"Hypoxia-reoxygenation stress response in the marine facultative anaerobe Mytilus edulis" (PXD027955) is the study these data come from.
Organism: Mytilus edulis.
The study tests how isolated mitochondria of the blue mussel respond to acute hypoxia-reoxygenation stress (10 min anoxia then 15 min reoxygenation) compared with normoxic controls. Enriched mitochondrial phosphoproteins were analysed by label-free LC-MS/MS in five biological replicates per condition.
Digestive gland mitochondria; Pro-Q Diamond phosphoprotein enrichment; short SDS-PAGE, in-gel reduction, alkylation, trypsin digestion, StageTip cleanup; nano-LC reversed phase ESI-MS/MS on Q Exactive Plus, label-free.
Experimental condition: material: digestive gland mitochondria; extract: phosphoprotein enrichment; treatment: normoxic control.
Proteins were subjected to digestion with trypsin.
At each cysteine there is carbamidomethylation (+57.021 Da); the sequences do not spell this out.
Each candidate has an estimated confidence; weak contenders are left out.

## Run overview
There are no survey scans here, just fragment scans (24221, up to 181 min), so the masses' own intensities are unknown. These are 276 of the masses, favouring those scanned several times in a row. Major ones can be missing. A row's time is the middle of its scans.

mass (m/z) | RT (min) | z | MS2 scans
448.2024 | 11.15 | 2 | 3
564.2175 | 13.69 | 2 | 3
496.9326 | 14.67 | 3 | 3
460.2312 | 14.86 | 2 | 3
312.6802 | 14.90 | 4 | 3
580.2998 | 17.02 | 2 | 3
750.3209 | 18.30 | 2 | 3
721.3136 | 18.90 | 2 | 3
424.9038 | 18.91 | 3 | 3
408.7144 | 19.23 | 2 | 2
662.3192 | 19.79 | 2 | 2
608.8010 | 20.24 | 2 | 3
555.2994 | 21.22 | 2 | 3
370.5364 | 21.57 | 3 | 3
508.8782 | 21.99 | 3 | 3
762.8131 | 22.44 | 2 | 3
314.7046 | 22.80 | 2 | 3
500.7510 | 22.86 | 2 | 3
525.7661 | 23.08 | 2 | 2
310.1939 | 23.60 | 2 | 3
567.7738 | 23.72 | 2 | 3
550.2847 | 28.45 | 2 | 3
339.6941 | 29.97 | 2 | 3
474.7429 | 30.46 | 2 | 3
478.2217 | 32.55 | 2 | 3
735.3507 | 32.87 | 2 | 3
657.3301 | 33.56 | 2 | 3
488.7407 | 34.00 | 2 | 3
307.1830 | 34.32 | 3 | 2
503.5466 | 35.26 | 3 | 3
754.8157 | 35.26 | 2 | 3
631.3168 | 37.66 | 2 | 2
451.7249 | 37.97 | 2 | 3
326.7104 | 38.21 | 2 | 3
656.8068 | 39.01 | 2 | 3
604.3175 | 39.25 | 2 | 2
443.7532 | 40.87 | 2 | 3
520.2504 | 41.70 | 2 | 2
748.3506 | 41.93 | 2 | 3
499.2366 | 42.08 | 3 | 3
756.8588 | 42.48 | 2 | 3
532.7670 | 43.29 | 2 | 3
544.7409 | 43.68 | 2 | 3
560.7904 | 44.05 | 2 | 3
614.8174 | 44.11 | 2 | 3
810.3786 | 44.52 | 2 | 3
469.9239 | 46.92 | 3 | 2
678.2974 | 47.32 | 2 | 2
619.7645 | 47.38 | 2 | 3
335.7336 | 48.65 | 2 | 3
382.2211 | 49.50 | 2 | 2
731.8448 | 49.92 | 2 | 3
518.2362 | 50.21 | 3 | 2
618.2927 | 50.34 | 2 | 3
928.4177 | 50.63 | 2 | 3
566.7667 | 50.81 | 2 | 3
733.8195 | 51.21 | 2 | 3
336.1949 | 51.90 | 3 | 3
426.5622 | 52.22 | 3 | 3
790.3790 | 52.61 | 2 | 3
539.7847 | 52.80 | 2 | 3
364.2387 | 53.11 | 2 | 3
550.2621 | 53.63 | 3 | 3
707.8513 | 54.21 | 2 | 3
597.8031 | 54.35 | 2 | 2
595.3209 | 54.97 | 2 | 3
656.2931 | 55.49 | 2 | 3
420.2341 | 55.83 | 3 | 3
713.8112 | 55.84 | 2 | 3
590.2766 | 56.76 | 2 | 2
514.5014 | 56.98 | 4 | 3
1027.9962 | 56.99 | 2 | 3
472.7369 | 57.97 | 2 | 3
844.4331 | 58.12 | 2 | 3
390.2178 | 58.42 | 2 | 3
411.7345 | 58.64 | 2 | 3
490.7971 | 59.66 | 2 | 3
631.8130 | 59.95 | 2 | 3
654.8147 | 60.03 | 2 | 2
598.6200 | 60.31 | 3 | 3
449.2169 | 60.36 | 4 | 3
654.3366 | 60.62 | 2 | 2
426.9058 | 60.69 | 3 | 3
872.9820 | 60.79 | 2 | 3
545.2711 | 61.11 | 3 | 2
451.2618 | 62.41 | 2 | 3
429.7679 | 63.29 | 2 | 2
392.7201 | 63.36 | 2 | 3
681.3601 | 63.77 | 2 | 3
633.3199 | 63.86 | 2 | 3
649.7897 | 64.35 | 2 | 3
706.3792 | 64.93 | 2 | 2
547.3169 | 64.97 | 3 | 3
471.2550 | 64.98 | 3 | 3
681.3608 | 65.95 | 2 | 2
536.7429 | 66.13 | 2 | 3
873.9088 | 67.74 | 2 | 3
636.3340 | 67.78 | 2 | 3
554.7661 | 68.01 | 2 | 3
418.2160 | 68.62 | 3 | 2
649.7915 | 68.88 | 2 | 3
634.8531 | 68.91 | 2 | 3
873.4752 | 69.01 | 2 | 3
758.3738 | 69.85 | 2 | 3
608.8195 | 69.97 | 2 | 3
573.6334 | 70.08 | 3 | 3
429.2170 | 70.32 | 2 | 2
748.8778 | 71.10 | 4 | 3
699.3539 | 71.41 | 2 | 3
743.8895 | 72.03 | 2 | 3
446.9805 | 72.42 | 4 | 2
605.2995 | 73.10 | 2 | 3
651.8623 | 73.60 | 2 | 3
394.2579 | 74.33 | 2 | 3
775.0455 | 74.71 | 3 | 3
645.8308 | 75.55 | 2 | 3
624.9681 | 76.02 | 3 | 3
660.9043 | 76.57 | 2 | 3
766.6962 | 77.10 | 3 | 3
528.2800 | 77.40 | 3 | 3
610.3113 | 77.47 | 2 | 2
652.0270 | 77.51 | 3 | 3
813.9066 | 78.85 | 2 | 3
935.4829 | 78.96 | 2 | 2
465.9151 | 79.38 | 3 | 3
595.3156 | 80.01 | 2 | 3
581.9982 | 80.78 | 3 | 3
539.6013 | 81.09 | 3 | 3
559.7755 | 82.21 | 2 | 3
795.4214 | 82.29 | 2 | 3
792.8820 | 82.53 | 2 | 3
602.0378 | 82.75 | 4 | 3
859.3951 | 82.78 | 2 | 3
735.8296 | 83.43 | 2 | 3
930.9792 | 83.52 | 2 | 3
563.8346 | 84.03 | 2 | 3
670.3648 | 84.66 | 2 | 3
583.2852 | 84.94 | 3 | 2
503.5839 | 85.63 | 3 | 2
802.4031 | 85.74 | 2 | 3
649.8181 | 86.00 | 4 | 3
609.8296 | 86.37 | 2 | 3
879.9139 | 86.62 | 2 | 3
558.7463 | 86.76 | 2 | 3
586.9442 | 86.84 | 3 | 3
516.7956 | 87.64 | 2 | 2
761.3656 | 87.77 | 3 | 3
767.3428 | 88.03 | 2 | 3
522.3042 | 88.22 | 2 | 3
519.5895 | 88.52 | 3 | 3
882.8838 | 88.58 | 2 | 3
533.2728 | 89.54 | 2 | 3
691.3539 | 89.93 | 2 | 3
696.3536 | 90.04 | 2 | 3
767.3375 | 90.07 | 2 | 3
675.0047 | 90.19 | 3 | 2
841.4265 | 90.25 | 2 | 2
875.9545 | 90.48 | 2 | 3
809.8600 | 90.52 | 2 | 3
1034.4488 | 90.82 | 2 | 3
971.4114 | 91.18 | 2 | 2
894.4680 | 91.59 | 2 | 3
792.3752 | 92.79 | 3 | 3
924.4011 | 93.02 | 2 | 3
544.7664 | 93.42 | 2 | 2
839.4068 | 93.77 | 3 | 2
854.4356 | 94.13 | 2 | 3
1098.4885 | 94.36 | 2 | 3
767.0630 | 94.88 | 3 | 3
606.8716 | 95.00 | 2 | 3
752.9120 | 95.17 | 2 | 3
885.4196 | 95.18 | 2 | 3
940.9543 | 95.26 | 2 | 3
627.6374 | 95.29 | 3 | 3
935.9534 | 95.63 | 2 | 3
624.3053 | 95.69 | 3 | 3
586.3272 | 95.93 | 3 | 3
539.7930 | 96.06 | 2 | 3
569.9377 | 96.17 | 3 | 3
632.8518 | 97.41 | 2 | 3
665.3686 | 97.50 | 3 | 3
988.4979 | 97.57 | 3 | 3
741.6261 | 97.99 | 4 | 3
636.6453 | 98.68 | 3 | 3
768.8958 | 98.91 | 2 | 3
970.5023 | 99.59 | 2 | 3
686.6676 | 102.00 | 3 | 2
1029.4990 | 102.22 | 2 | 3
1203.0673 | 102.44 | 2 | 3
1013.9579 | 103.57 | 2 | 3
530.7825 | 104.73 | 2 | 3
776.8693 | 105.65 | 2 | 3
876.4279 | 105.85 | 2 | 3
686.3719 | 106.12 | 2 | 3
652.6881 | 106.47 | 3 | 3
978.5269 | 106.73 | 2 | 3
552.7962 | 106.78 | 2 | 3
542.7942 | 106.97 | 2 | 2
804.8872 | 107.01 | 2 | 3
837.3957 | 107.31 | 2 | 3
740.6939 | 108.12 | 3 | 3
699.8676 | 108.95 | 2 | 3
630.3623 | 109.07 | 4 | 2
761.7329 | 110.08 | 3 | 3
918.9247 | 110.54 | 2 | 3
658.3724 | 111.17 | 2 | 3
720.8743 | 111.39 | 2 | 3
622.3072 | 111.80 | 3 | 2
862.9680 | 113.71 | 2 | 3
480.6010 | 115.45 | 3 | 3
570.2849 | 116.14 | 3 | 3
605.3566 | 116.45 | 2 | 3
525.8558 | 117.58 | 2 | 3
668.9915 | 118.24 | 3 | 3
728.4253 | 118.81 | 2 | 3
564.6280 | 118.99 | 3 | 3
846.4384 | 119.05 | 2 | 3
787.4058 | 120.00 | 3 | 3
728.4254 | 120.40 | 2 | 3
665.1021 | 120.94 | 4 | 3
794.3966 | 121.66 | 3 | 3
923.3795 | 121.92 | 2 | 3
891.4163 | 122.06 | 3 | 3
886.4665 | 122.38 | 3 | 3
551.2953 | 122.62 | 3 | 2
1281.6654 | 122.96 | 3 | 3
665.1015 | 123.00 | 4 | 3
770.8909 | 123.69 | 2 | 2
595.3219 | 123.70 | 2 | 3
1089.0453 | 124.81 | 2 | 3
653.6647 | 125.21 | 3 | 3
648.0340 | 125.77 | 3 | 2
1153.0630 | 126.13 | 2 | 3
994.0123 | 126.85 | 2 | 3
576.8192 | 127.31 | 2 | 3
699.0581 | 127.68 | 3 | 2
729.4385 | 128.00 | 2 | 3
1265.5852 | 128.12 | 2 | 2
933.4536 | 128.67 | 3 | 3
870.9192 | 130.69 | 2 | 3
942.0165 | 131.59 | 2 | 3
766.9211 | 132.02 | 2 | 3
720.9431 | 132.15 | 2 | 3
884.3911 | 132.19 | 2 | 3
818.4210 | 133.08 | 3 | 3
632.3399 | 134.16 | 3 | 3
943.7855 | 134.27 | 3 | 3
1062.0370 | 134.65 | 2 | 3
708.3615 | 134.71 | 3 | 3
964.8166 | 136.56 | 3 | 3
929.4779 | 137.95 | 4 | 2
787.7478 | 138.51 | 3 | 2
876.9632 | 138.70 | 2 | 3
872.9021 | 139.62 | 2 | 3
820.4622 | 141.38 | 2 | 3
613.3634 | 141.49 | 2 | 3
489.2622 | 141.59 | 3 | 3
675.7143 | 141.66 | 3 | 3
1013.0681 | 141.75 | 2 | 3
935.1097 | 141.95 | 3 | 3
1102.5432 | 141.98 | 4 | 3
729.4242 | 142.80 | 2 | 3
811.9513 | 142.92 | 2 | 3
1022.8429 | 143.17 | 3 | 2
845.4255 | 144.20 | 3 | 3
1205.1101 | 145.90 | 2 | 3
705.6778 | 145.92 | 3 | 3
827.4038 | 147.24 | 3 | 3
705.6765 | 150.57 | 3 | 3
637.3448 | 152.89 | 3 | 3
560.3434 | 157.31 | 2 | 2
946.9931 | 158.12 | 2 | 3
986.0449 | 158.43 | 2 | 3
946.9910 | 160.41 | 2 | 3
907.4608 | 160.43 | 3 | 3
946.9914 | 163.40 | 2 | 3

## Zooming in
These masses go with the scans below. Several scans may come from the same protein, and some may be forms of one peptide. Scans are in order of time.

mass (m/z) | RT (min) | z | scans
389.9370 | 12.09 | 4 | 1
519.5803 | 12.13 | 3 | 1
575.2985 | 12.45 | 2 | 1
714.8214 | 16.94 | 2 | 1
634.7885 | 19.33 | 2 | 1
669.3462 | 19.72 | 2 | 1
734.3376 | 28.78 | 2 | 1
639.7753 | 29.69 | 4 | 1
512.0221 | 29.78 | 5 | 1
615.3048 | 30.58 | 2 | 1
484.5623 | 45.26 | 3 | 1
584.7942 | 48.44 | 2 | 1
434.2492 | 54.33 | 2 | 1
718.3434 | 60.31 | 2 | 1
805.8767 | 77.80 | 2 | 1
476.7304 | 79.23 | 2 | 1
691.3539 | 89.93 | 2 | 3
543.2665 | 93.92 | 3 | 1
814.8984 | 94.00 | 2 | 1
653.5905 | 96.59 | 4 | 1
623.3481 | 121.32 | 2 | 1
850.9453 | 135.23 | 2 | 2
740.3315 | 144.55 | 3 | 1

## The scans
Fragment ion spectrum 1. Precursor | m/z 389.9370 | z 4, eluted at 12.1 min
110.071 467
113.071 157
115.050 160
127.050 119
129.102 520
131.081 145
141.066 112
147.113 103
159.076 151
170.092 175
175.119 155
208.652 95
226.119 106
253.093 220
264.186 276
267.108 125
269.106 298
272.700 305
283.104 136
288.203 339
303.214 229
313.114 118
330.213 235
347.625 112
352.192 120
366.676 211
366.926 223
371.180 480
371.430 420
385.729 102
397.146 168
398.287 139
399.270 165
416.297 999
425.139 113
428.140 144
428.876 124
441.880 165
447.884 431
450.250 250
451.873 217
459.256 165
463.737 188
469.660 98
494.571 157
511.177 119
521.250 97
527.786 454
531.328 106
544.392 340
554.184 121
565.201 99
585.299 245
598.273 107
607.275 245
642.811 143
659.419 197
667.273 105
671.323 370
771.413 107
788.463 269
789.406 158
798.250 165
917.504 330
Labelled peaks:
- H immonium, 110.071
- b2, 115.050
- y1-H2O, 129.102
- internal-GT-CO, 131.081
- internal-GT-H2O, 141.066
- y1, 147.113
- internal-GT, 159.076
- y3++, 208.652
- internal-DH, 253.093
- y4-NH3++, 264.186
- internal-HE, 267.108
- y4++, 272.700
- y2, 303.214
- y5++, 330.213
- y8+++, 352.192
- y6-H2O++, 385.729
- y3-H2O, 398.287
- y3-NH3, 399.270
- y3, 416.297
- internal-GDDH, 425.139
- y10+++, 428.876
- y11+++, 447.884
- y7-H2O++, 450.250
- y7++, 459.256
- internal-DHEE, 511.177
- y8++, 527.786
- y4, 544.392
- y9++, 585.299
- y10++, 642.811
- y5, 659.419
- y11++, 671.323
- y6, 788.463
- y7, 917.504
Leading candidate: GGTGDDHEEDKLRK
Certainty: almost certain
From: Guanine nucleotide-binding protein G(s) subunit alpha (MEDL_2526, A0A8S3PWI3)

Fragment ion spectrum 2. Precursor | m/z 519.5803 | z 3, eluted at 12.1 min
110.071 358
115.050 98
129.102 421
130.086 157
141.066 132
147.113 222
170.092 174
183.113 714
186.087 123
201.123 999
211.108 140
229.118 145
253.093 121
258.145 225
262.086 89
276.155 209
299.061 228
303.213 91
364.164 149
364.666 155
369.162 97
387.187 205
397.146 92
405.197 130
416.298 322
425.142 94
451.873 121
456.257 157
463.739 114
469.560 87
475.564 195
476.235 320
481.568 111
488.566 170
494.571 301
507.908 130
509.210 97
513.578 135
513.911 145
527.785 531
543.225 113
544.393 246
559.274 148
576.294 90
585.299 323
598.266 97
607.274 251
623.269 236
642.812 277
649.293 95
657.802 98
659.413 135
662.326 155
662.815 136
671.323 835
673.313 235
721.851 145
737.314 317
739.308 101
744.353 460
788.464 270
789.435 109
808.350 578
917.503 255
Same neutral mass as scan 1, at another charge and at about the same time. The peaks in common include that scan's y4, y5, y6, y7, y8++, y9++, y10++ and y11++.
Labelled peaks:
- H immonium, 110.071
- b2, 115.050
- y1-H2O, 129.102
- y1-NH3, 130.086
- y1, 147.113
- y2, 303.213
- y3, 416.298
- internal-GDDH, 425.142
- y12+++, 481.568
- precursor-H2O+++, 513.578
- precursor-NH3+++, 513.911
- y8++, 527.785
- y4, 544.393
- y9-H2O++, 576.294
- y9++, 585.299
- y10++, 642.812
- y5, 659.413
- y11-NH3++, 662.815
- y11++, 671.323
- y12++, 721.851
- y6, 788.464
- y7, 917.503
Leading candidate: GGTGDDHEEDKLRK
Certainty: almost certain
From: Guanine nucleotide-binding protein G(s) subunit alpha (MEDL_2526, A0A8S3PWI3)

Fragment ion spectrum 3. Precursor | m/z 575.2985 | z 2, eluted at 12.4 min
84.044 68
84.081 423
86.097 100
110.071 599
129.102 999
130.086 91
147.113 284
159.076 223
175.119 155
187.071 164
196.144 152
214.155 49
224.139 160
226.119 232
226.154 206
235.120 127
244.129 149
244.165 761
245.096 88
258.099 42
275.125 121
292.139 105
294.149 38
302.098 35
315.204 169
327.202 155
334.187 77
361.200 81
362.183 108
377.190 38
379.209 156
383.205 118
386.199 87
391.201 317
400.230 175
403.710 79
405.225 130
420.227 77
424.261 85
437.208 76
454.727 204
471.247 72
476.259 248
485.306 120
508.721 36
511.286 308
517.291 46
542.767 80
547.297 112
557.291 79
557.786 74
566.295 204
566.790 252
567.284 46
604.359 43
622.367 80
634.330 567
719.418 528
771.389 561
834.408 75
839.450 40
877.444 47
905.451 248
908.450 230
Labelled peaks:
- Q-NH3 immonium, 84.044
- L/I immonium, 86.097
- H immonium, 110.071
- y1, 175.119
- a2, 214.155
- b2-H2O, 224.139
- b3-H2O, 361.200
- b3-NH3, 362.183
- y6-H2O++, 377.190
- b3, 379.209
- y3-NH3, 383.205
- y6++, 386.199
- y3, 400.230
- y7++, 454.727
- y4, 547.297
- precursor-H2O++, 566.295
- precursor-NH3++, 566.790
- y5, 634.330
- y6, 771.389
- y7, 908.450
Leading candidate: QLHHSFPQR
Certainty: almost certain
From: IolG (MEDL_37342, A0A8S3SU72)

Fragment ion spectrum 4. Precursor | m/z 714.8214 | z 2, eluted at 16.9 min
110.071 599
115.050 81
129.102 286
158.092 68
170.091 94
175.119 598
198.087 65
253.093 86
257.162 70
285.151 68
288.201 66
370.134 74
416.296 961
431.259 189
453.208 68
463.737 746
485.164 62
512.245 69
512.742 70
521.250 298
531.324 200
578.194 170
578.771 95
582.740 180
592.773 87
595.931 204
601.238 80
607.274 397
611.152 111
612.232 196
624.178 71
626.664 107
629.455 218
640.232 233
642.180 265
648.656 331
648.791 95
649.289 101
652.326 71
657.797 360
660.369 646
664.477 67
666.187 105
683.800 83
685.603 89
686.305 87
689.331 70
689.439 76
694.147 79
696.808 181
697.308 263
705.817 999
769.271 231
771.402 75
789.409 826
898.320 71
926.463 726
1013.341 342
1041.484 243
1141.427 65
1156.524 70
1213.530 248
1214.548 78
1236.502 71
Relative to scan 1, this peptide measures about 128.09 Da lighter. Shared peaks include scan 1's b2. Shifted by that mass: scan 1's y2 to 175.119 (y1 here), y3 to 288.201 (y2 here), y4 to 416.296 (y3 here), y5 to 531.324 (y4 here), y6 to 660.369 (y5 here).
Labelled peaks:
- H immonium, 110.071
- b2, 115.050
- y1-NH3, 158.092
- y1, 175.119
- b3-H2O, 198.087
- internal-DH, 253.093
- y2, 288.201
- b5-H2O, 370.134
- y3, 416.296
- y7++, 463.737
- b6-H2O, 485.164
- y8-H2O++, 512.245
- y8-NH3++, 512.742
- y8++, 521.250
- y4, 531.324
- y9++, 578.771
- y10++, 607.274
- a7, 612.232
- b7, 640.232
- y11-H2O++, 648.791
- y11-NH3++, 649.289
- y11++, 657.797
- y5, 660.369
- y12++, 686.305
- precursor-H2O++, 705.817
- b8, 769.271
- y6-H2O, 771.402
- y6, 789.409
- b9, 898.320
- y7, 926.463
- b10, 1013.341
- y8, 1041.484
- b11, 1141.427
- y9, 1156.524
- y10, 1213.530
- b12-H2O, 1236.502
Leading candidate: GGTGDDHEEDKLR
Certainty: almost certain
From: Guanine nucleotide-binding protein G(s) subunit alpha (MEDL_2526, A0A8S3PWI3)

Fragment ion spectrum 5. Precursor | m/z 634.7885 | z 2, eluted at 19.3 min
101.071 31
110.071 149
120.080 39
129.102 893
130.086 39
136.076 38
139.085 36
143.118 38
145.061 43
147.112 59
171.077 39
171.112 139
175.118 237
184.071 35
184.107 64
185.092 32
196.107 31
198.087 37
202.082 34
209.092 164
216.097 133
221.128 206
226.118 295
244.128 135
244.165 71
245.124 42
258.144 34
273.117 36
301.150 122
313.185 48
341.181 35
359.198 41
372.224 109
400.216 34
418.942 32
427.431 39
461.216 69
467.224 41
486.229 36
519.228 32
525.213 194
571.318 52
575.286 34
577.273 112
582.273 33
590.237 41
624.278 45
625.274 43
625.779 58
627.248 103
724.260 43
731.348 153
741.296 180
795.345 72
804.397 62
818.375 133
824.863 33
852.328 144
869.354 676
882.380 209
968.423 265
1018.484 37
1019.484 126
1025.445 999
Labelled peaks:
- Q immonium, 101.071
- Y immonium, 136.076
- y1, 175.118
- b2-H2O, 226.118
- b2, 244.128
- b3, 301.150
- a4, 372.224
- b4, 400.216
- y3, 467.224
- y9++, 577.273
- precursor-H2O++, 625.779
- y4, 627.248
- y5, 741.296
- y6-NH3, 852.328
- y6, 869.354
- y7, 968.423
- y8, 1025.445
Leading candidate: DKGVQNCYER
Certainty: almost certain
From: Guanine nucleotide-binding protein G(s) subunit alpha (MEDL_2526, A0A8S3PWI3)

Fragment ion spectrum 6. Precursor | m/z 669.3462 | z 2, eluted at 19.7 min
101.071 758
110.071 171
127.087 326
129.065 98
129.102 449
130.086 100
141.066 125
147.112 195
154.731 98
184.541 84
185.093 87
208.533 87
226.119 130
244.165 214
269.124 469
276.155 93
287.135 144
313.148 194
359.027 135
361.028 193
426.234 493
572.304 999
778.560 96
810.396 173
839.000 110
Labelled peaks: no ion series assigned
Leading candidate: unidentified

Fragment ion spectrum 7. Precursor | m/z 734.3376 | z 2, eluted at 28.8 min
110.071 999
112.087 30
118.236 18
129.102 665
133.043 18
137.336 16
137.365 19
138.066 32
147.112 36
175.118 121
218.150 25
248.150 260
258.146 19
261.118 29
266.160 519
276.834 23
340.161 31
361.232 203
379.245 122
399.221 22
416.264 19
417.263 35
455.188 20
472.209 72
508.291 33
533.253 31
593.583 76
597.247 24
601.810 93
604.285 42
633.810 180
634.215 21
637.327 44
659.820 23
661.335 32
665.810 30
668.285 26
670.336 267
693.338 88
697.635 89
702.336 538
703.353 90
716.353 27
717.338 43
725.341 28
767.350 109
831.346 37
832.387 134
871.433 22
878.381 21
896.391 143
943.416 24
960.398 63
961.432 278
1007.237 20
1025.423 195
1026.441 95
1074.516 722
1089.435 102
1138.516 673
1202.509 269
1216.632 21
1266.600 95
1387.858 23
Labelled peaks:
- H immonium, 110.071
- R-NH3 immonium, 112.087
- y1, 175.118
- b2-H2O, 248.150
- b2, 266.160
- b3-H2O, 361.232
- b3, 379.245
- b4, 508.291
- y4-CH4SO, 533.253
- y4, 597.247
- y5-CH4SO, 604.285
- y10-CH4SO++, 633.810
- b5, 637.327
- y10++, 665.810
- y5, 668.285
- precursor-CH4SO++, 702.336
- precursor-H2O++, 725.341
- y6-CH4SO, 767.350
- y6, 831.346
- b7, 871.433
- y7-CH4SO, 896.391
- y7, 960.398
- y8, 1089.435
- y9-CH4SO, 1138.516
- y9, 1202.509
Leading candidate: HKLEEYAQM[Oxidation]M[Oxidation]R
Certainty: almost certain
From: UspA domain-containing protein (MEDL_14608, A0A8S3QYF4)

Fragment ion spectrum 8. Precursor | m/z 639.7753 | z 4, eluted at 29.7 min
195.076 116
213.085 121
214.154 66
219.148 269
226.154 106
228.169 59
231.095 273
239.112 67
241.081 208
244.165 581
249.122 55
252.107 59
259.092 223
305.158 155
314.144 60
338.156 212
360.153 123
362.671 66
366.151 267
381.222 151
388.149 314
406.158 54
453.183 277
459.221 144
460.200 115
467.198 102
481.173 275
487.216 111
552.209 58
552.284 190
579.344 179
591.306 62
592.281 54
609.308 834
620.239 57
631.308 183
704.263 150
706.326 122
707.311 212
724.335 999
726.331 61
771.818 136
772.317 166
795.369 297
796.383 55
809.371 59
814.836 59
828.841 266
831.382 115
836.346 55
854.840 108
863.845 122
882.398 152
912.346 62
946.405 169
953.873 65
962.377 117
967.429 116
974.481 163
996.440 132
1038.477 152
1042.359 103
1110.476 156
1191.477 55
Labelled peaks:
- y2-H2O, 226.154
- internal-VK, 228.169
- a2, 231.095
- internal-TH, 239.112
- b2-H2O, 241.081
- y2, 244.165
- internal-HN, 252.107
- b2, 259.092
- y6++, 305.158
- y7++, 362.671
- internal-HNN, 366.151
- y3, 381.222
- b3-H2O, 388.149
- b3, 406.158
- internal-HNNS, 453.183
- internal-KTDD, 460.200
- internal-THNN, 467.198
- b4-H2O, 487.216
- y5, 552.284
- y6-NH3, 592.281
- y6, 609.308
- y7-H2O, 706.326
- y7-NH3, 707.311
- y7, 724.335
- b13-H2O++, 771.818
- b13-NH3++, 772.317
- y8, 795.369
- b14-H2O++, 828.841
- b7-H2O, 831.382
- y9, 882.398
- b8-H2O, 946.405
- y18-NH3++, 953.873
- y18++, 962.377
- y10, 996.440
- y11, 1110.476
- b10-NH3, 1191.477
Leading candidate: EEFVKTDDEDTHNNSADGGNHPK
Certainty: almost certain
From: Chitin-binding type-2 domain-containing protein (MEDL_28672, A0A8S3S2R3)

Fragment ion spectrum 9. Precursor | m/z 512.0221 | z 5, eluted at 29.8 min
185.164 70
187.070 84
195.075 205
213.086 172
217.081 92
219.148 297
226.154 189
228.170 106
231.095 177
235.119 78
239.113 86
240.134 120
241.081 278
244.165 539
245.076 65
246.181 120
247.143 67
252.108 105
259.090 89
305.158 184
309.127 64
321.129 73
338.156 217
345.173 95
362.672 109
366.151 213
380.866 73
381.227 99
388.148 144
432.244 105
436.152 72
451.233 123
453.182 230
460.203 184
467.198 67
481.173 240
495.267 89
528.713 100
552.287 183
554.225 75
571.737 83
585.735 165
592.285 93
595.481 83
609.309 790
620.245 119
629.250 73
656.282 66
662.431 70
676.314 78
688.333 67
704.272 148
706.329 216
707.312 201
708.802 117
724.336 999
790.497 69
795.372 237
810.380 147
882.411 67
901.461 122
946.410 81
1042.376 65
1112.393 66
The same neutral mass as scan 8, in a different charge state and at about the same time. Recurring here: that scan's y3, y5, y6, y6++, y7, y7++, y8 and y9.
Labelled peaks:
- internal-AD, 187.070
- internal-TD, 217.081
- internal-FV-CO, 219.148
- y2-H2O, 226.154
- internal-VK, 228.170
- a2, 231.095
- internal-HP, 235.119
- internal-TH, 239.113
- b2-H2O, 241.081
- y2, 244.165
- internal-DE, 245.076
- internal-FV, 247.143
- internal-HN, 252.108
- b2, 259.090
- y6++, 305.158
- internal-GNH, 309.127
- internal-KTD, 345.173
- y7++, 362.672
- internal-HNN, 366.151
- y3, 381.227
- b3-H2O, 388.148
- internal-HNNS, 453.182
- internal-KTDD, 460.203
- internal-THNN, 467.198
- y4, 495.267
- y5, 552.287
- y6-NH3, 592.285
- y6, 609.309
- y7-H2O, 706.329
- y7-NH3, 707.312
- y7, 724.336
- y8, 795.372
- y9, 882.411
- b8-H2O, 946.410
Leading candidate: EEFVKTDDEDTHNNSADGGNHPK
Certainty: highly likely
From: Chitin-binding type-2 domain-containing protein (MEDL_28672, A0A8S3S2R3)

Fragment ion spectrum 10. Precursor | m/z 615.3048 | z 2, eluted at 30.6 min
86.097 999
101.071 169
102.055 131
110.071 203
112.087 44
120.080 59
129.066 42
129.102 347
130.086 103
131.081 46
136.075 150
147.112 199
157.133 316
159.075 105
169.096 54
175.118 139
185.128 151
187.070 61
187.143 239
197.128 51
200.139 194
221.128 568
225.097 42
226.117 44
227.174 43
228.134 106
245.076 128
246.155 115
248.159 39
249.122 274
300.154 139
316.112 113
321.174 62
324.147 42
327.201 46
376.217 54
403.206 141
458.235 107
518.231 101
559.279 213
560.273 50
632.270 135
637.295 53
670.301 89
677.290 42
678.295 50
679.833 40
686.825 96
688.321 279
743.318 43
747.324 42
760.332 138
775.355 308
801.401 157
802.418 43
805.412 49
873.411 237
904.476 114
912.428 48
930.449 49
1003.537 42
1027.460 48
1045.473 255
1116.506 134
Labelled peaks:
- L/I immonium, 86.097
- E immonium, 102.055
- H immonium, 110.071
- y1-H2O, 129.102
- y1-NH3, 130.086
- y1, 147.112
- a2, 157.133
- b2, 185.128
- b3, 300.154
- internal-ADE, 316.112
- y3, 321.174
- y4, 458.235
- y5, 559.279
- y6, 688.321
- y7, 801.401
- y8-H2O, 912.428
- y8, 930.449
- y9-H2O, 1027.460
- y9, 1045.473
- y10, 1116.506
Leading candidate: LADELETHSSK
Certainty: almost certain
From: procollagen-proline 4-dioxygenase (MEDL_30226, A0A8S3S615)

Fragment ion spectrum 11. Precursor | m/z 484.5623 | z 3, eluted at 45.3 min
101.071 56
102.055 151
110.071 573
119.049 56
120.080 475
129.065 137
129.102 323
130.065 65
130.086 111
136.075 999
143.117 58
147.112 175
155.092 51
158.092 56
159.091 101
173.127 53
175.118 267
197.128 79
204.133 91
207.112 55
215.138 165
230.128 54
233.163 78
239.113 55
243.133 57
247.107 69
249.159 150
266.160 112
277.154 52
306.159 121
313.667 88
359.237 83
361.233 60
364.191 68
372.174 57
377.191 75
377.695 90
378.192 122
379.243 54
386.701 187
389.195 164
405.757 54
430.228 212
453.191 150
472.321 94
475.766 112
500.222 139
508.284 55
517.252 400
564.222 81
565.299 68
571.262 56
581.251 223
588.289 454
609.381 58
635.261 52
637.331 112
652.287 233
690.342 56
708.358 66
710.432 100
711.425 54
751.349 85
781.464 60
Against scan 7, the neutral mass is about 16.00 Da lighter. Shared peaks include scan 7's b2, b3, b4, b5 and y1. Shifted by that mass: scan 7's y4 to 581.251, y5 to 652.287.
Labelled peaks:
- Q immonium, 101.071
- E immonium, 102.055
- H immonium, 110.071
- Y immonium, 136.075
- y1-NH3, 158.092
- y1, 175.118
- b2, 266.160
- y2, 306.159
- b3-H2O, 361.233
- internal-LEE, 372.174
- b3, 379.243
- y3-CH4SO, 389.195
- y3, 453.191
- b4, 508.284
- y4-CH4SO, 517.252
- y4-NH3, 564.222
- y4, 581.251
- y5-CH4SO, 588.289
- y5-NH3, 635.261
- b5, 637.331
- y5, 652.287
- y6-CH4SO, 751.349
Leading candidate: HKLEEYAQM[Oxidation]MR
Certainty: highly likely
Competing matches: HKLEEYAQMM[Oxidation]R (less likely)
These differ only in where the modification sits.
From: UspA domain-containing protein (MEDL_14608, A0A8S3QYF4)

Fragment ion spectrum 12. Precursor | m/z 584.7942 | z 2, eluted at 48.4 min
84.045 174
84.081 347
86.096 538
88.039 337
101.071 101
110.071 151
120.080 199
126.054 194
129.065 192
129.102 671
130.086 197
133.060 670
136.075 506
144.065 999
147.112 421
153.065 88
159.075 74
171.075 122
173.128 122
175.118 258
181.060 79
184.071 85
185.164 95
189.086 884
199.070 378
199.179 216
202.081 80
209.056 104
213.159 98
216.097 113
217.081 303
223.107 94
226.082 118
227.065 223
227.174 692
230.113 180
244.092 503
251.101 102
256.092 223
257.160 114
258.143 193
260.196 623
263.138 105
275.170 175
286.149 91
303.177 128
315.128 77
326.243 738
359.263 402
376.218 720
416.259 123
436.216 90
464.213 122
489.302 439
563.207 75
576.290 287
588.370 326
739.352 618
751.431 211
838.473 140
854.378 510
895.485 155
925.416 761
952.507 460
Labelled peaks:
- Q-NH3 immonium, 84.045
- K-NH3 immonium, 84.081
- L/I immonium, 86.096
- a1, 88.039
- Q immonium, 101.071
- y1-H2O, 129.102
- y1-NH3, 130.086
- Y immonium, 136.075
- y1, 147.112
- internal-GGS-H2O, 184.071
- a2, 189.086
- b2-H2O, 199.070
- internal-GGS, 202.081
- internal-TGG, 216.097
- b2, 217.081
- b3-H2O, 256.092
- y2-H2O, 257.160
- y2-NH3, 258.143
- y2, 275.170
- y3, 376.218
- y4, 489.302
- b6-H2O, 563.207
- y5, 588.370
- y6, 751.431
- y8, 895.485
- y9, 952.507
Leading candidate: DTGGSYVITQK
Certainty: almost certain
From: Dyp-type peroxidase C-terminal domain-containing protein (MEDL_40324, A0A8S3T675)

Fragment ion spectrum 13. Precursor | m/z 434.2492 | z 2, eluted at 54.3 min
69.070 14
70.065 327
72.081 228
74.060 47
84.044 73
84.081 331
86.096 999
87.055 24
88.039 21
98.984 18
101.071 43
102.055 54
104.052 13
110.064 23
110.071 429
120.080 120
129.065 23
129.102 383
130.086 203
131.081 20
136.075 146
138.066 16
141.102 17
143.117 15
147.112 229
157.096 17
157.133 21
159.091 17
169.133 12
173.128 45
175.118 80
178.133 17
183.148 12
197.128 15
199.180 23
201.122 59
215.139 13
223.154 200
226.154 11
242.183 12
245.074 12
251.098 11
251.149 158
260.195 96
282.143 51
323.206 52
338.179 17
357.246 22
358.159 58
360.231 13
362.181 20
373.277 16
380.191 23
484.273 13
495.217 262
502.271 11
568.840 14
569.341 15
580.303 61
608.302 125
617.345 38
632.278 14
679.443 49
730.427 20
Labelled peaks:
- E-H2O immonium, 84.044
- K-NH3 immonium, 84.081
- L/I immonium, 86.096
- D immonium, 88.039
- E immonium, 102.055
- H immonium, 110.071
- y1-H2O, 129.102
- y1-NH3, 130.086
- y1, 147.112
- a2, 223.154
- y2-H2O, 242.183
- internal-ED, 245.074
- b2, 251.149
- y2, 260.195
- internal-IED, 358.159
- b3-H2O, 362.181
- y3, 373.277
- b3, 380.191
- b4, 495.217
- a5, 580.303
- b5, 608.302
- y5, 617.345
- y6, 730.427
Leading candidate: HIEDILK
Certainty: highly likely
From: procollagen-proline 4-dioxygenase (MEDL_30226, A0A8S3S615)

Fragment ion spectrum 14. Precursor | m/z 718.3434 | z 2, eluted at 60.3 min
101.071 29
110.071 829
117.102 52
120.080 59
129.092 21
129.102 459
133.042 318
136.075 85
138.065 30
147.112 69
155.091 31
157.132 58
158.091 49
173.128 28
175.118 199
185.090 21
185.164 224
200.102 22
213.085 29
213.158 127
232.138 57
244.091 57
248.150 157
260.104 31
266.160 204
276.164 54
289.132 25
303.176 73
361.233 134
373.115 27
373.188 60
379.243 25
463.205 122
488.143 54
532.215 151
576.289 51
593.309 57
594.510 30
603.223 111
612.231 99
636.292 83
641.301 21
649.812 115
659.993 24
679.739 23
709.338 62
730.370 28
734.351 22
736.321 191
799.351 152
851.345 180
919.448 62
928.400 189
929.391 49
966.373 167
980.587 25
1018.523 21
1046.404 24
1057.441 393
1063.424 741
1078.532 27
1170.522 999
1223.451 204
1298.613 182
Against scan 11, this peptide measures about 15.99 Da lighter. The peaks in common include scan 11's b2, b3 and y1. Shifted by that mass: scan 11's y5 to 636.292.
Labelled peaks:
- Q immonium, 101.071
- H immonium, 110.071
- Y immonium, 136.075
- y1-NH3, 158.091
- y1, 175.118
- internal-AQ, 200.102
- b2-H2O, 248.150
- internal-QM, 260.104
- b2, 266.160
- y2-NH3, 289.132
- b3-H2O, 361.233
- b3, 379.243
- y5, 636.292
- y10-NH3++, 641.301
- y10++, 649.812
- precursor-H2O++, 709.338
- y6, 799.351
- y7, 928.400
- y8, 1057.441
- y9, 1170.522
- y10, 1298.613
Leading candidate: HKLEEYAQMMR
Certainty: almost certain
From: UspA domain-containing protein (MEDL_14608, A0A8S3QYF4)

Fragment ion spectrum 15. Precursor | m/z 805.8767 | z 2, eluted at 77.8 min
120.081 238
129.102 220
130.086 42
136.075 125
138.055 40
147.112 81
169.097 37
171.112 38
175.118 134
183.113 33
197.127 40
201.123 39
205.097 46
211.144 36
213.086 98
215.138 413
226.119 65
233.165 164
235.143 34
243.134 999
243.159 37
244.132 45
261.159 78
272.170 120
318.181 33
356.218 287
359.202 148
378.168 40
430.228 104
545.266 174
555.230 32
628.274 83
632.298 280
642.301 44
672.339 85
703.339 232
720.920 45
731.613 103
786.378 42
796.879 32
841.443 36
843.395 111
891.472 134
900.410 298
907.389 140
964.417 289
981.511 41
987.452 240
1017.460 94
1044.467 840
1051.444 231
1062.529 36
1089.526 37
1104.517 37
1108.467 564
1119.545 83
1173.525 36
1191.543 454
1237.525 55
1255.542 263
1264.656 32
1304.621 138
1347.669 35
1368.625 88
Labelled peaks:
- F immonium, 120.081
- y1, 175.118
- internal-FG, 205.097
- a2, 215.138
- internal-LF-CO, 233.165
- b2, 243.134
- internal-LF, 261.159
- y2, 272.170
- internal-LFG, 318.181
- b3, 356.218
- y3, 359.202
- y5, 545.266
- y13++, 628.274
- y6, 632.298
- y7, 703.339
- y8-CH4SO, 786.378
- precursor-H2O++, 796.879
- y9-CH4SO, 843.395
- y10-CH4SO, 900.410
- y9, 907.389
- y10, 964.417
- y11-CH4SO, 987.452
- y12-CH4SO, 1044.467
- y11, 1051.444
- y12, 1108.467
- y13-CH4SO, 1191.543
- y13-H2O, 1237.525
- y13, 1255.542
- y14-CH4SO, 1304.621
- y14, 1368.625
Leading candidate: LELFGSGGM[Oxidation]ASGESPR
Certainty: almost certain
From: IolG (MEDL_37342, A0A8S3SU72)

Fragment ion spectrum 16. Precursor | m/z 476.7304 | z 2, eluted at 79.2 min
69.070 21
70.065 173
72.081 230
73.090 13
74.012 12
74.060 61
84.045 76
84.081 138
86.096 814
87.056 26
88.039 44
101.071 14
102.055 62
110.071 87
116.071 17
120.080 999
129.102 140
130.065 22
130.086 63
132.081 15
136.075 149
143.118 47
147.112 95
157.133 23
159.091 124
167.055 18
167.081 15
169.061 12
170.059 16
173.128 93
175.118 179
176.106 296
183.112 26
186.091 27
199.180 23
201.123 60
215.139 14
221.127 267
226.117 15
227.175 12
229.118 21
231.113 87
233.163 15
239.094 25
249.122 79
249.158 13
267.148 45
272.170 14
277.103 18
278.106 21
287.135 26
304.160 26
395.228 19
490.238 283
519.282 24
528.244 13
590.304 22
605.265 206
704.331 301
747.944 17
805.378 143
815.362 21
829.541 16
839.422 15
Labelled peaks:
- V immonium, 72.081
- T immonium, 74.060
- E-H2O immonium, 84.045
- D immonium, 88.039
- E immonium, 102.055
- F immonium, 120.080
- W immonium, 159.091
- internal-TV-CO, 173.128
- y1, 175.118
- internal-TV-H2O, 183.112
- internal-TV, 201.123
- a2, 221.127
- b2-H2O, 231.113
- b2, 249.122
- y2-NH3, 287.135
- y2, 304.160
- y3, 490.238
- y4, 605.265
- y5, 704.331
- y6, 805.378
Leading candidate: FTVDWER
Certainty: almost certain
From: procollagen-proline 4-dioxygenase (MEDL_30226, A0A8S3S615)

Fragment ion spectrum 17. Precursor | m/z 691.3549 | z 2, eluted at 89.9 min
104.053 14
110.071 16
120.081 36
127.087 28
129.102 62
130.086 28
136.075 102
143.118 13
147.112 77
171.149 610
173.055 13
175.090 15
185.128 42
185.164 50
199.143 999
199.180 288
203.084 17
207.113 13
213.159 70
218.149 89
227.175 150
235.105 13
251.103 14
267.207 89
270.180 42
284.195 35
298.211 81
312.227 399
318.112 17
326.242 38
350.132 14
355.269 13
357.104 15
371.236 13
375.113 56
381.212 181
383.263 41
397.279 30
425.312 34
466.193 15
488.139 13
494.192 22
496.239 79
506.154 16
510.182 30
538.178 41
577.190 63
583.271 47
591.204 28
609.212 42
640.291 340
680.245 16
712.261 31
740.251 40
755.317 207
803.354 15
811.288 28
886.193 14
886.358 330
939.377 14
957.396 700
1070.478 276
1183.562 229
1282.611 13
Labelled peaks:
- M immonium, 104.053
- y1-H2O, 129.102
- y1-NH3, 130.086
- Y immonium, 136.075
- y1, 147.112
- a2, 171.149
- internal-DG, 173.055
- internal-AM-CO, 175.090
- internal-IA, 185.128
- internal-VL-CO, 185.164
- b2, 199.143
- internal-LI-CO, 199.180
- internal-AM, 203.084
- internal-YA-CO, 207.113
- internal-VL, 213.159
- y2, 218.149
- internal-LI, 227.175
- internal-YA, 235.105
- internal-LIA, 298.211
- b3, 312.227
- internal-AMD, 318.112
- internal-VLI, 326.242
- internal-DYA, 350.132
- internal-DGSD, 375.113
- y3, 381.212
- internal-VLIA, 397.279
- b4, 425.312
- y4, 496.239
- y5, 583.271
- y6, 640.291
- y7, 755.317
- y8, 886.358
- y9-H2O, 939.377
- y9, 957.396
- y10, 1070.478
- y11, 1183.562
Leading candidate: VVLIAMDGSDYAK
Certainty: almost certain
From: UspA domain-containing protein (MEDL_14608, A0A8S3QYF4)

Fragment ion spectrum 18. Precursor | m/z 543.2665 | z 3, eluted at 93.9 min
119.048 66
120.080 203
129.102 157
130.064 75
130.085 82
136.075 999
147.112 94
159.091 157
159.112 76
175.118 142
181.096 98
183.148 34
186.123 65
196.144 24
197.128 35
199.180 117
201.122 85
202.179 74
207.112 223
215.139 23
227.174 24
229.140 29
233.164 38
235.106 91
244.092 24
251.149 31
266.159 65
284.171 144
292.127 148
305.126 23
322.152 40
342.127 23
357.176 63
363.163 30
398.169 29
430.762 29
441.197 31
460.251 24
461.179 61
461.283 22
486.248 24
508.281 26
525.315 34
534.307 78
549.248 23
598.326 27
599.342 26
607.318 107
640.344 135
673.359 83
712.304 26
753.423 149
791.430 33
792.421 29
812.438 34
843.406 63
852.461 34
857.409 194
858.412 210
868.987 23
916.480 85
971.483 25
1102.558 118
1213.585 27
Labelled peaks:
- y1-H2O, 129.102
- y1-NH3, 130.085
- Y immonium, 136.075
- y1, 147.112
- W immonium, 159.091
- a2, 207.112
- b2, 235.106
- internal-DQ, 244.092
- internal-IH, 251.149
- y2-H2O, 266.159
- y2, 284.171
- internal-YQ, 292.127
- internal-LDQ, 357.176
- internal-AYQ, 363.163
- b3, 398.169
- y4-NH3, 508.281
- y4, 525.315
- y5, 640.344
- b5, 712.304
- y6, 753.423
- y7, 916.480
- y8, 1102.558
- y9-NH3, 1213.585
Leading candidate: YAYQWYLDQIHK
Certainty: almost certain
From: UspA domain-containing protein (MEDL_14608, A0A8S3QYF4)

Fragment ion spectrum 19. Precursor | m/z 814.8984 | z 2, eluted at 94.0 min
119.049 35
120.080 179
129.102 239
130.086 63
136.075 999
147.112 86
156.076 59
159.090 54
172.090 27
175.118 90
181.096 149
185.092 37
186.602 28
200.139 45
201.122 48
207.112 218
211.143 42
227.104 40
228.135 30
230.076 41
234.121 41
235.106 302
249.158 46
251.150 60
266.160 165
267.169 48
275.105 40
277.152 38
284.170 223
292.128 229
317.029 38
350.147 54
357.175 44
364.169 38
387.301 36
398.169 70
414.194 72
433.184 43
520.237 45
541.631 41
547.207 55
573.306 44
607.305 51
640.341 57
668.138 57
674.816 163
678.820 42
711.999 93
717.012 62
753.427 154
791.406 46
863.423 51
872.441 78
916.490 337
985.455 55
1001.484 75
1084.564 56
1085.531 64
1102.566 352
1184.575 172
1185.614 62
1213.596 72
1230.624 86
Labelled peaks:
- y1-H2O, 129.102
- y1-NH3, 130.086
- Y immonium, 136.075
- y1, 147.112
- W immonium, 159.090
- a2, 207.112
- b2, 235.106
- internal-YL-CO, 249.158
- internal-IH, 251.150
- y2-H2O, 266.160
- internal-YL, 277.152
- y2, 284.170
- internal-YQ, 292.128
- internal-WY, 350.147
- internal-LDQ, 357.175
- b3, 398.169
- internal-YLDQ, 520.237
- y9-NH3++, 607.305
- y5, 640.341
- y6, 753.427
- y7, 916.490
- y8-H2O, 1084.564
- y8-NH3, 1085.531
- y8, 1102.566
- y9-NH3, 1213.596
- y9, 1230.624
Leading candidate: YAYQWYLDQIHK as its M+1 isotope
Certainty: almost certain
From: UspA domain-containing protein (MEDL_14608, A0A8S3QYF4)

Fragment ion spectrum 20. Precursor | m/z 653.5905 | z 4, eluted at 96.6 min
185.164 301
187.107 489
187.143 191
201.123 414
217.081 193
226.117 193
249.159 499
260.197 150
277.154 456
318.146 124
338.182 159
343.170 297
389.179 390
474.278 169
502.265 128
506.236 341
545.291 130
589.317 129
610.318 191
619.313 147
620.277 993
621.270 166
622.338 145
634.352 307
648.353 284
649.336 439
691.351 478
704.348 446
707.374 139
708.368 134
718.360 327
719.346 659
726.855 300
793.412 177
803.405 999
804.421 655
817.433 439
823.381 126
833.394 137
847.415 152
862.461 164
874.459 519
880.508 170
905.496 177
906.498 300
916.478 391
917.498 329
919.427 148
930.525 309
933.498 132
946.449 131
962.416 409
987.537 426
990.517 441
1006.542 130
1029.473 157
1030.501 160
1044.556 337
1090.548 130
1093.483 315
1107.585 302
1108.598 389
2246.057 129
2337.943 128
Labelled peaks: no ion series assigned
Leading candidate: unknown

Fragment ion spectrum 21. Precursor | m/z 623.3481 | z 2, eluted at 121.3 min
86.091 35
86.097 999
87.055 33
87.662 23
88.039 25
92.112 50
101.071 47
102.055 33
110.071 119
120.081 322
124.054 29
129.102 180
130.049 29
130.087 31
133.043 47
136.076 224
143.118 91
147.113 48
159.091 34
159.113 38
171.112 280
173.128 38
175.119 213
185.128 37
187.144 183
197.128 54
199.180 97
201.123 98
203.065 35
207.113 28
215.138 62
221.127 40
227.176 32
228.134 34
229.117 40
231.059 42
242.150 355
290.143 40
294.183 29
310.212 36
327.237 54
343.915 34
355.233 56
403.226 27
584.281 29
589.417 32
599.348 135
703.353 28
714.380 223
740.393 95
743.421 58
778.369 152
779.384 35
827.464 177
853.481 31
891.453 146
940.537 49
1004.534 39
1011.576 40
Labelled peaks:
- L/I immonium, 86.097
- D immonium, 88.039
- a2, 143.118
- b2, 171.112
- y1, 175.119
- internal-AL, 185.128
- internal-LD-CO, 201.123
- internal-LD, 229.117
- b3, 242.150
- y2, 290.143
- a4, 327.237
- b4, 355.233
- y3, 403.226
- y5-CH4SO, 599.348
- y6, 778.369
- y7, 891.453
- y8-CH4SO, 940.537
- y8, 1004.534
- y9-CH4SO, 1011.576
Leading candidate: LGALLDM[Oxidation]LIDR
Certainty: almost certain
From: CDP-diacylglycerol--inositol 3-phosphatidyltransferase (MEDL_38273, A0A8S3T2G8)

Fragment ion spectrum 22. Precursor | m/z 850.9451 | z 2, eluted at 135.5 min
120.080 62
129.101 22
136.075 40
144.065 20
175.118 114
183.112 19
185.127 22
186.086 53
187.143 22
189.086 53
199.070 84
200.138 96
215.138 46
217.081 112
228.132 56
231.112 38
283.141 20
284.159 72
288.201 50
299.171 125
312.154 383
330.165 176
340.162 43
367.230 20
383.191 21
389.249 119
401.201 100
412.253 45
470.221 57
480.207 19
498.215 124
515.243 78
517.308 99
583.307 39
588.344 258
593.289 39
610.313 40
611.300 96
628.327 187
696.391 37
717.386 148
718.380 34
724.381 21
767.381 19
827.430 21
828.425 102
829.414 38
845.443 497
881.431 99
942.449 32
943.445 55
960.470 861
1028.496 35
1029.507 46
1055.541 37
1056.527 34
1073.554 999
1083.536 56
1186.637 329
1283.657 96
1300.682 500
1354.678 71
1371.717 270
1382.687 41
Labelled peaks:
- y1, 175.118
- internal-LA, 185.127
- internal-AN, 186.086
- internal-TL-CO, 187.143
- a2, 189.086
- b2-H2O, 199.070
- internal-NL-CO, 200.138
- internal-TL, 215.138
- b2, 217.081
- internal-NL, 228.132
- y2, 288.201
- internal-LAN, 299.171
- b3-H2O, 312.154
- b3, 330.165
- b4-H2O, 383.191
- y3, 389.249
- b4, 401.201
- internal-LANL, 412.253
- b5-NH3, 498.215
- b5, 515.243
- y4, 517.308
- y5, 588.344
- b6-H2O, 610.313
- b6-NH3, 611.300
- b6, 628.327
- y6, 717.386
- b7-NH3, 724.381
- y7-H2O, 827.430
- y7-NH3, 828.425
- y7, 845.443
- y8-NH3, 943.445
- y8, 960.470
- y9-H2O, 1055.541
- y9-NH3, 1056.527
- y9, 1073.554
- y10, 1186.637
- y11-NH3, 1283.657
- y11, 1300.682
- y12-NH3, 1354.678
- y12, 1371.717
Leading candidate: DTLANLLDQEAQTLR
Certainty: almost certain
From: UspA domain-containing protein (MEDL_14608, A0A8S3QYF4)

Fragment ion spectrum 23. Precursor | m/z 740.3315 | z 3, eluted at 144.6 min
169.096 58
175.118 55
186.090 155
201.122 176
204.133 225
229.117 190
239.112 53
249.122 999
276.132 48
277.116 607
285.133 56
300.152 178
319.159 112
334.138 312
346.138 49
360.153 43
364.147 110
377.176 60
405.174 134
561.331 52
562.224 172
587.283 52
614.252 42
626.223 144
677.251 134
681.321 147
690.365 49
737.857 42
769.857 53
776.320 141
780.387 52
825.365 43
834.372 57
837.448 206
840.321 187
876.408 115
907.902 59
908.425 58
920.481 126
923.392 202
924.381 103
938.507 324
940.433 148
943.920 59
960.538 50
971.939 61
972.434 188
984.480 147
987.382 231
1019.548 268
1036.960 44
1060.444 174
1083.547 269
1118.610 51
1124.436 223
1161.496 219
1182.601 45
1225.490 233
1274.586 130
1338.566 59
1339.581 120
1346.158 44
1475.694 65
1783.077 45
Labelled peaks:
- internal-SL, 201.122
- y2, 204.133
- internal-TH, 239.112
- a2, 249.122
- internal-GAF, 276.132
- b2, 277.116
- internal-HF, 285.133
- y3, 319.159
- b3, 334.138
- internal-FES-H2O, 346.138
- internal-FES, 364.147
- b4, 405.174
- y5-CH4SO, 562.224
- y5, 626.223
- y6-CH4SO, 677.251
- b12-H2O++, 681.321
- y13++, 769.857
- y7-CH4SO, 776.320
- y14-H2O++, 825.365
- y14++, 834.372
- y7, 840.321
- y15++, 907.902
- y8-CH4SO, 923.392
- y17++, 971.939
- y8, 987.382
- y9-CH4SO, 1060.444
- y9, 1124.436
- y10-CH4SO, 1161.496
- y10, 1225.490
- y11, 1338.566
Leading candidate: FEGAFESLLTHFVDCM[Oxidation]DGK
Certainty: almost certain
From: IolG (MEDL_37342, A0A8S3SU72)

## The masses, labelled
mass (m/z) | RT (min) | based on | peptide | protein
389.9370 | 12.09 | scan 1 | GGTGDDHEEDKLRK | Guanine nucleotide-binding protein G(s) subunit alpha (A0A8S3PWI3)
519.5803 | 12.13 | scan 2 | GGTGDDHEEDKLRK | Guanine nucleotide-binding protein G(s) subunit alpha (A0A8S3PWI3)
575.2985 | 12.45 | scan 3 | QLHHSFPQR | IolG (A0A8S3SU72)
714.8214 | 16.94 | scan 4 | GGTGDDHEEDKLR | Guanine nucleotide-binding protein G(s) subunit alpha (A0A8S3PWI3)
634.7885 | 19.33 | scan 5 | DKGVQNCYER | Guanine nucleotide-binding protein G(s) subunit alpha (A0A8S3PWI3)
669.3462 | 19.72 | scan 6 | no label | -
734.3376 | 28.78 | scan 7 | HKLEEYAQM[Oxidation]M[Oxidation]R | UspA domain-containing protein (A0A8S3QYF4)
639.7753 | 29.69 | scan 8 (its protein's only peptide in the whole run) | EEFVKTDDEDTHNNSADGGNHPK | Chitin-binding type-2 domain-containing protein (A0A8S3S2R3) (rests on one peptide)
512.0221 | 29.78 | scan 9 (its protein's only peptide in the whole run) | EEFVKTDDEDTHNNSADGGNHPK | Chitin-binding type-2 domain-containing protein (A0A8S3S2R3) (rests on one peptide)
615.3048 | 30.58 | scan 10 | LADELETHSSK | procollagen-proline 4-dioxygenase (A0A8S3S615)
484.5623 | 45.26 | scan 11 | HKLEEYAQM[Oxidation]MR (site uncertain) | UspA domain-containing protein (A0A8S3QYF4)
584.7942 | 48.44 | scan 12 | DTGGSYVITQK | Dyp-type peroxidase C-terminal domain-containing protein (A0A8S3T675)
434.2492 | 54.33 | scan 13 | HIEDILK | procollagen-proline 4-dioxygenase (A0A8S3S615)
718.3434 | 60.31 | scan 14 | HKLEEYAQMMR | UspA domain-containing protein (A0A8S3QYF4)
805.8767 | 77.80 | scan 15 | LELFGSGGM[Oxidation]ASGESPR | IolG (A0A8S3SU72)
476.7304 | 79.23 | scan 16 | FTVDWER | procollagen-proline 4-dioxygenase (A0A8S3S615)
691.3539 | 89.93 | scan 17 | VVLIAMDGSDYAK | UspA domain-containing protein (A0A8S3QYF4)
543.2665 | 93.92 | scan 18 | YAYQWYLDQIHK | UspA domain-containing protein (A0A8S3QYF4)
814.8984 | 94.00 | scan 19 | YAYQWYLDQIHK as its M+1 isotope | UspA domain-containing protein (A0A8S3QYF4)
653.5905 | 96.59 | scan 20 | no label | -
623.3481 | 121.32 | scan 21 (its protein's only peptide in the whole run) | LGALLDM[Oxidation]LIDR | CDP-diacylglycerol--inositol 3-phosphatidyltransferase (A0A8S3T2G8) (rests on one peptide)
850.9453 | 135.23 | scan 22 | DTLANLLDQEAQTLR | UspA domain-containing protein (A0A8S3QYF4)
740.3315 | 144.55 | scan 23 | FEGAFESLLTHFVDCM[Oxidation]DGK | IolG (A0A8S3SU72)

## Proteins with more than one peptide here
- Scans 1, 2, 4 and 5: 3 peptides of Guanine nucleotide-binding protein G(s) subunit alpha (MEDL_2526, A0A8S3PWI3). These scans cover residues 8-21 and 142-151 of its 193 residues.
- Scans 3, 15 and 23: 3 peptides of IolG (MEDL_37342, A0A8S3SU72). These scans cover residues 291-306 and 322-349 of its 381 residues.
- Scans 7, 11, 14, 17, 18, 19 and 22: 4 peptides of UspA domain-containing protein (MEDL_14608, A0A8S3QYF4). These scans cover residues 11-35 and 67-92 of its 179 residues.
- Scans 10, 13 and 16: 3 peptides of procollagen-proline 4-dioxygenase (MEDL_30226, A0A8S3S615). These scans cover residues 59-69 and 91-104 of its 586 residues.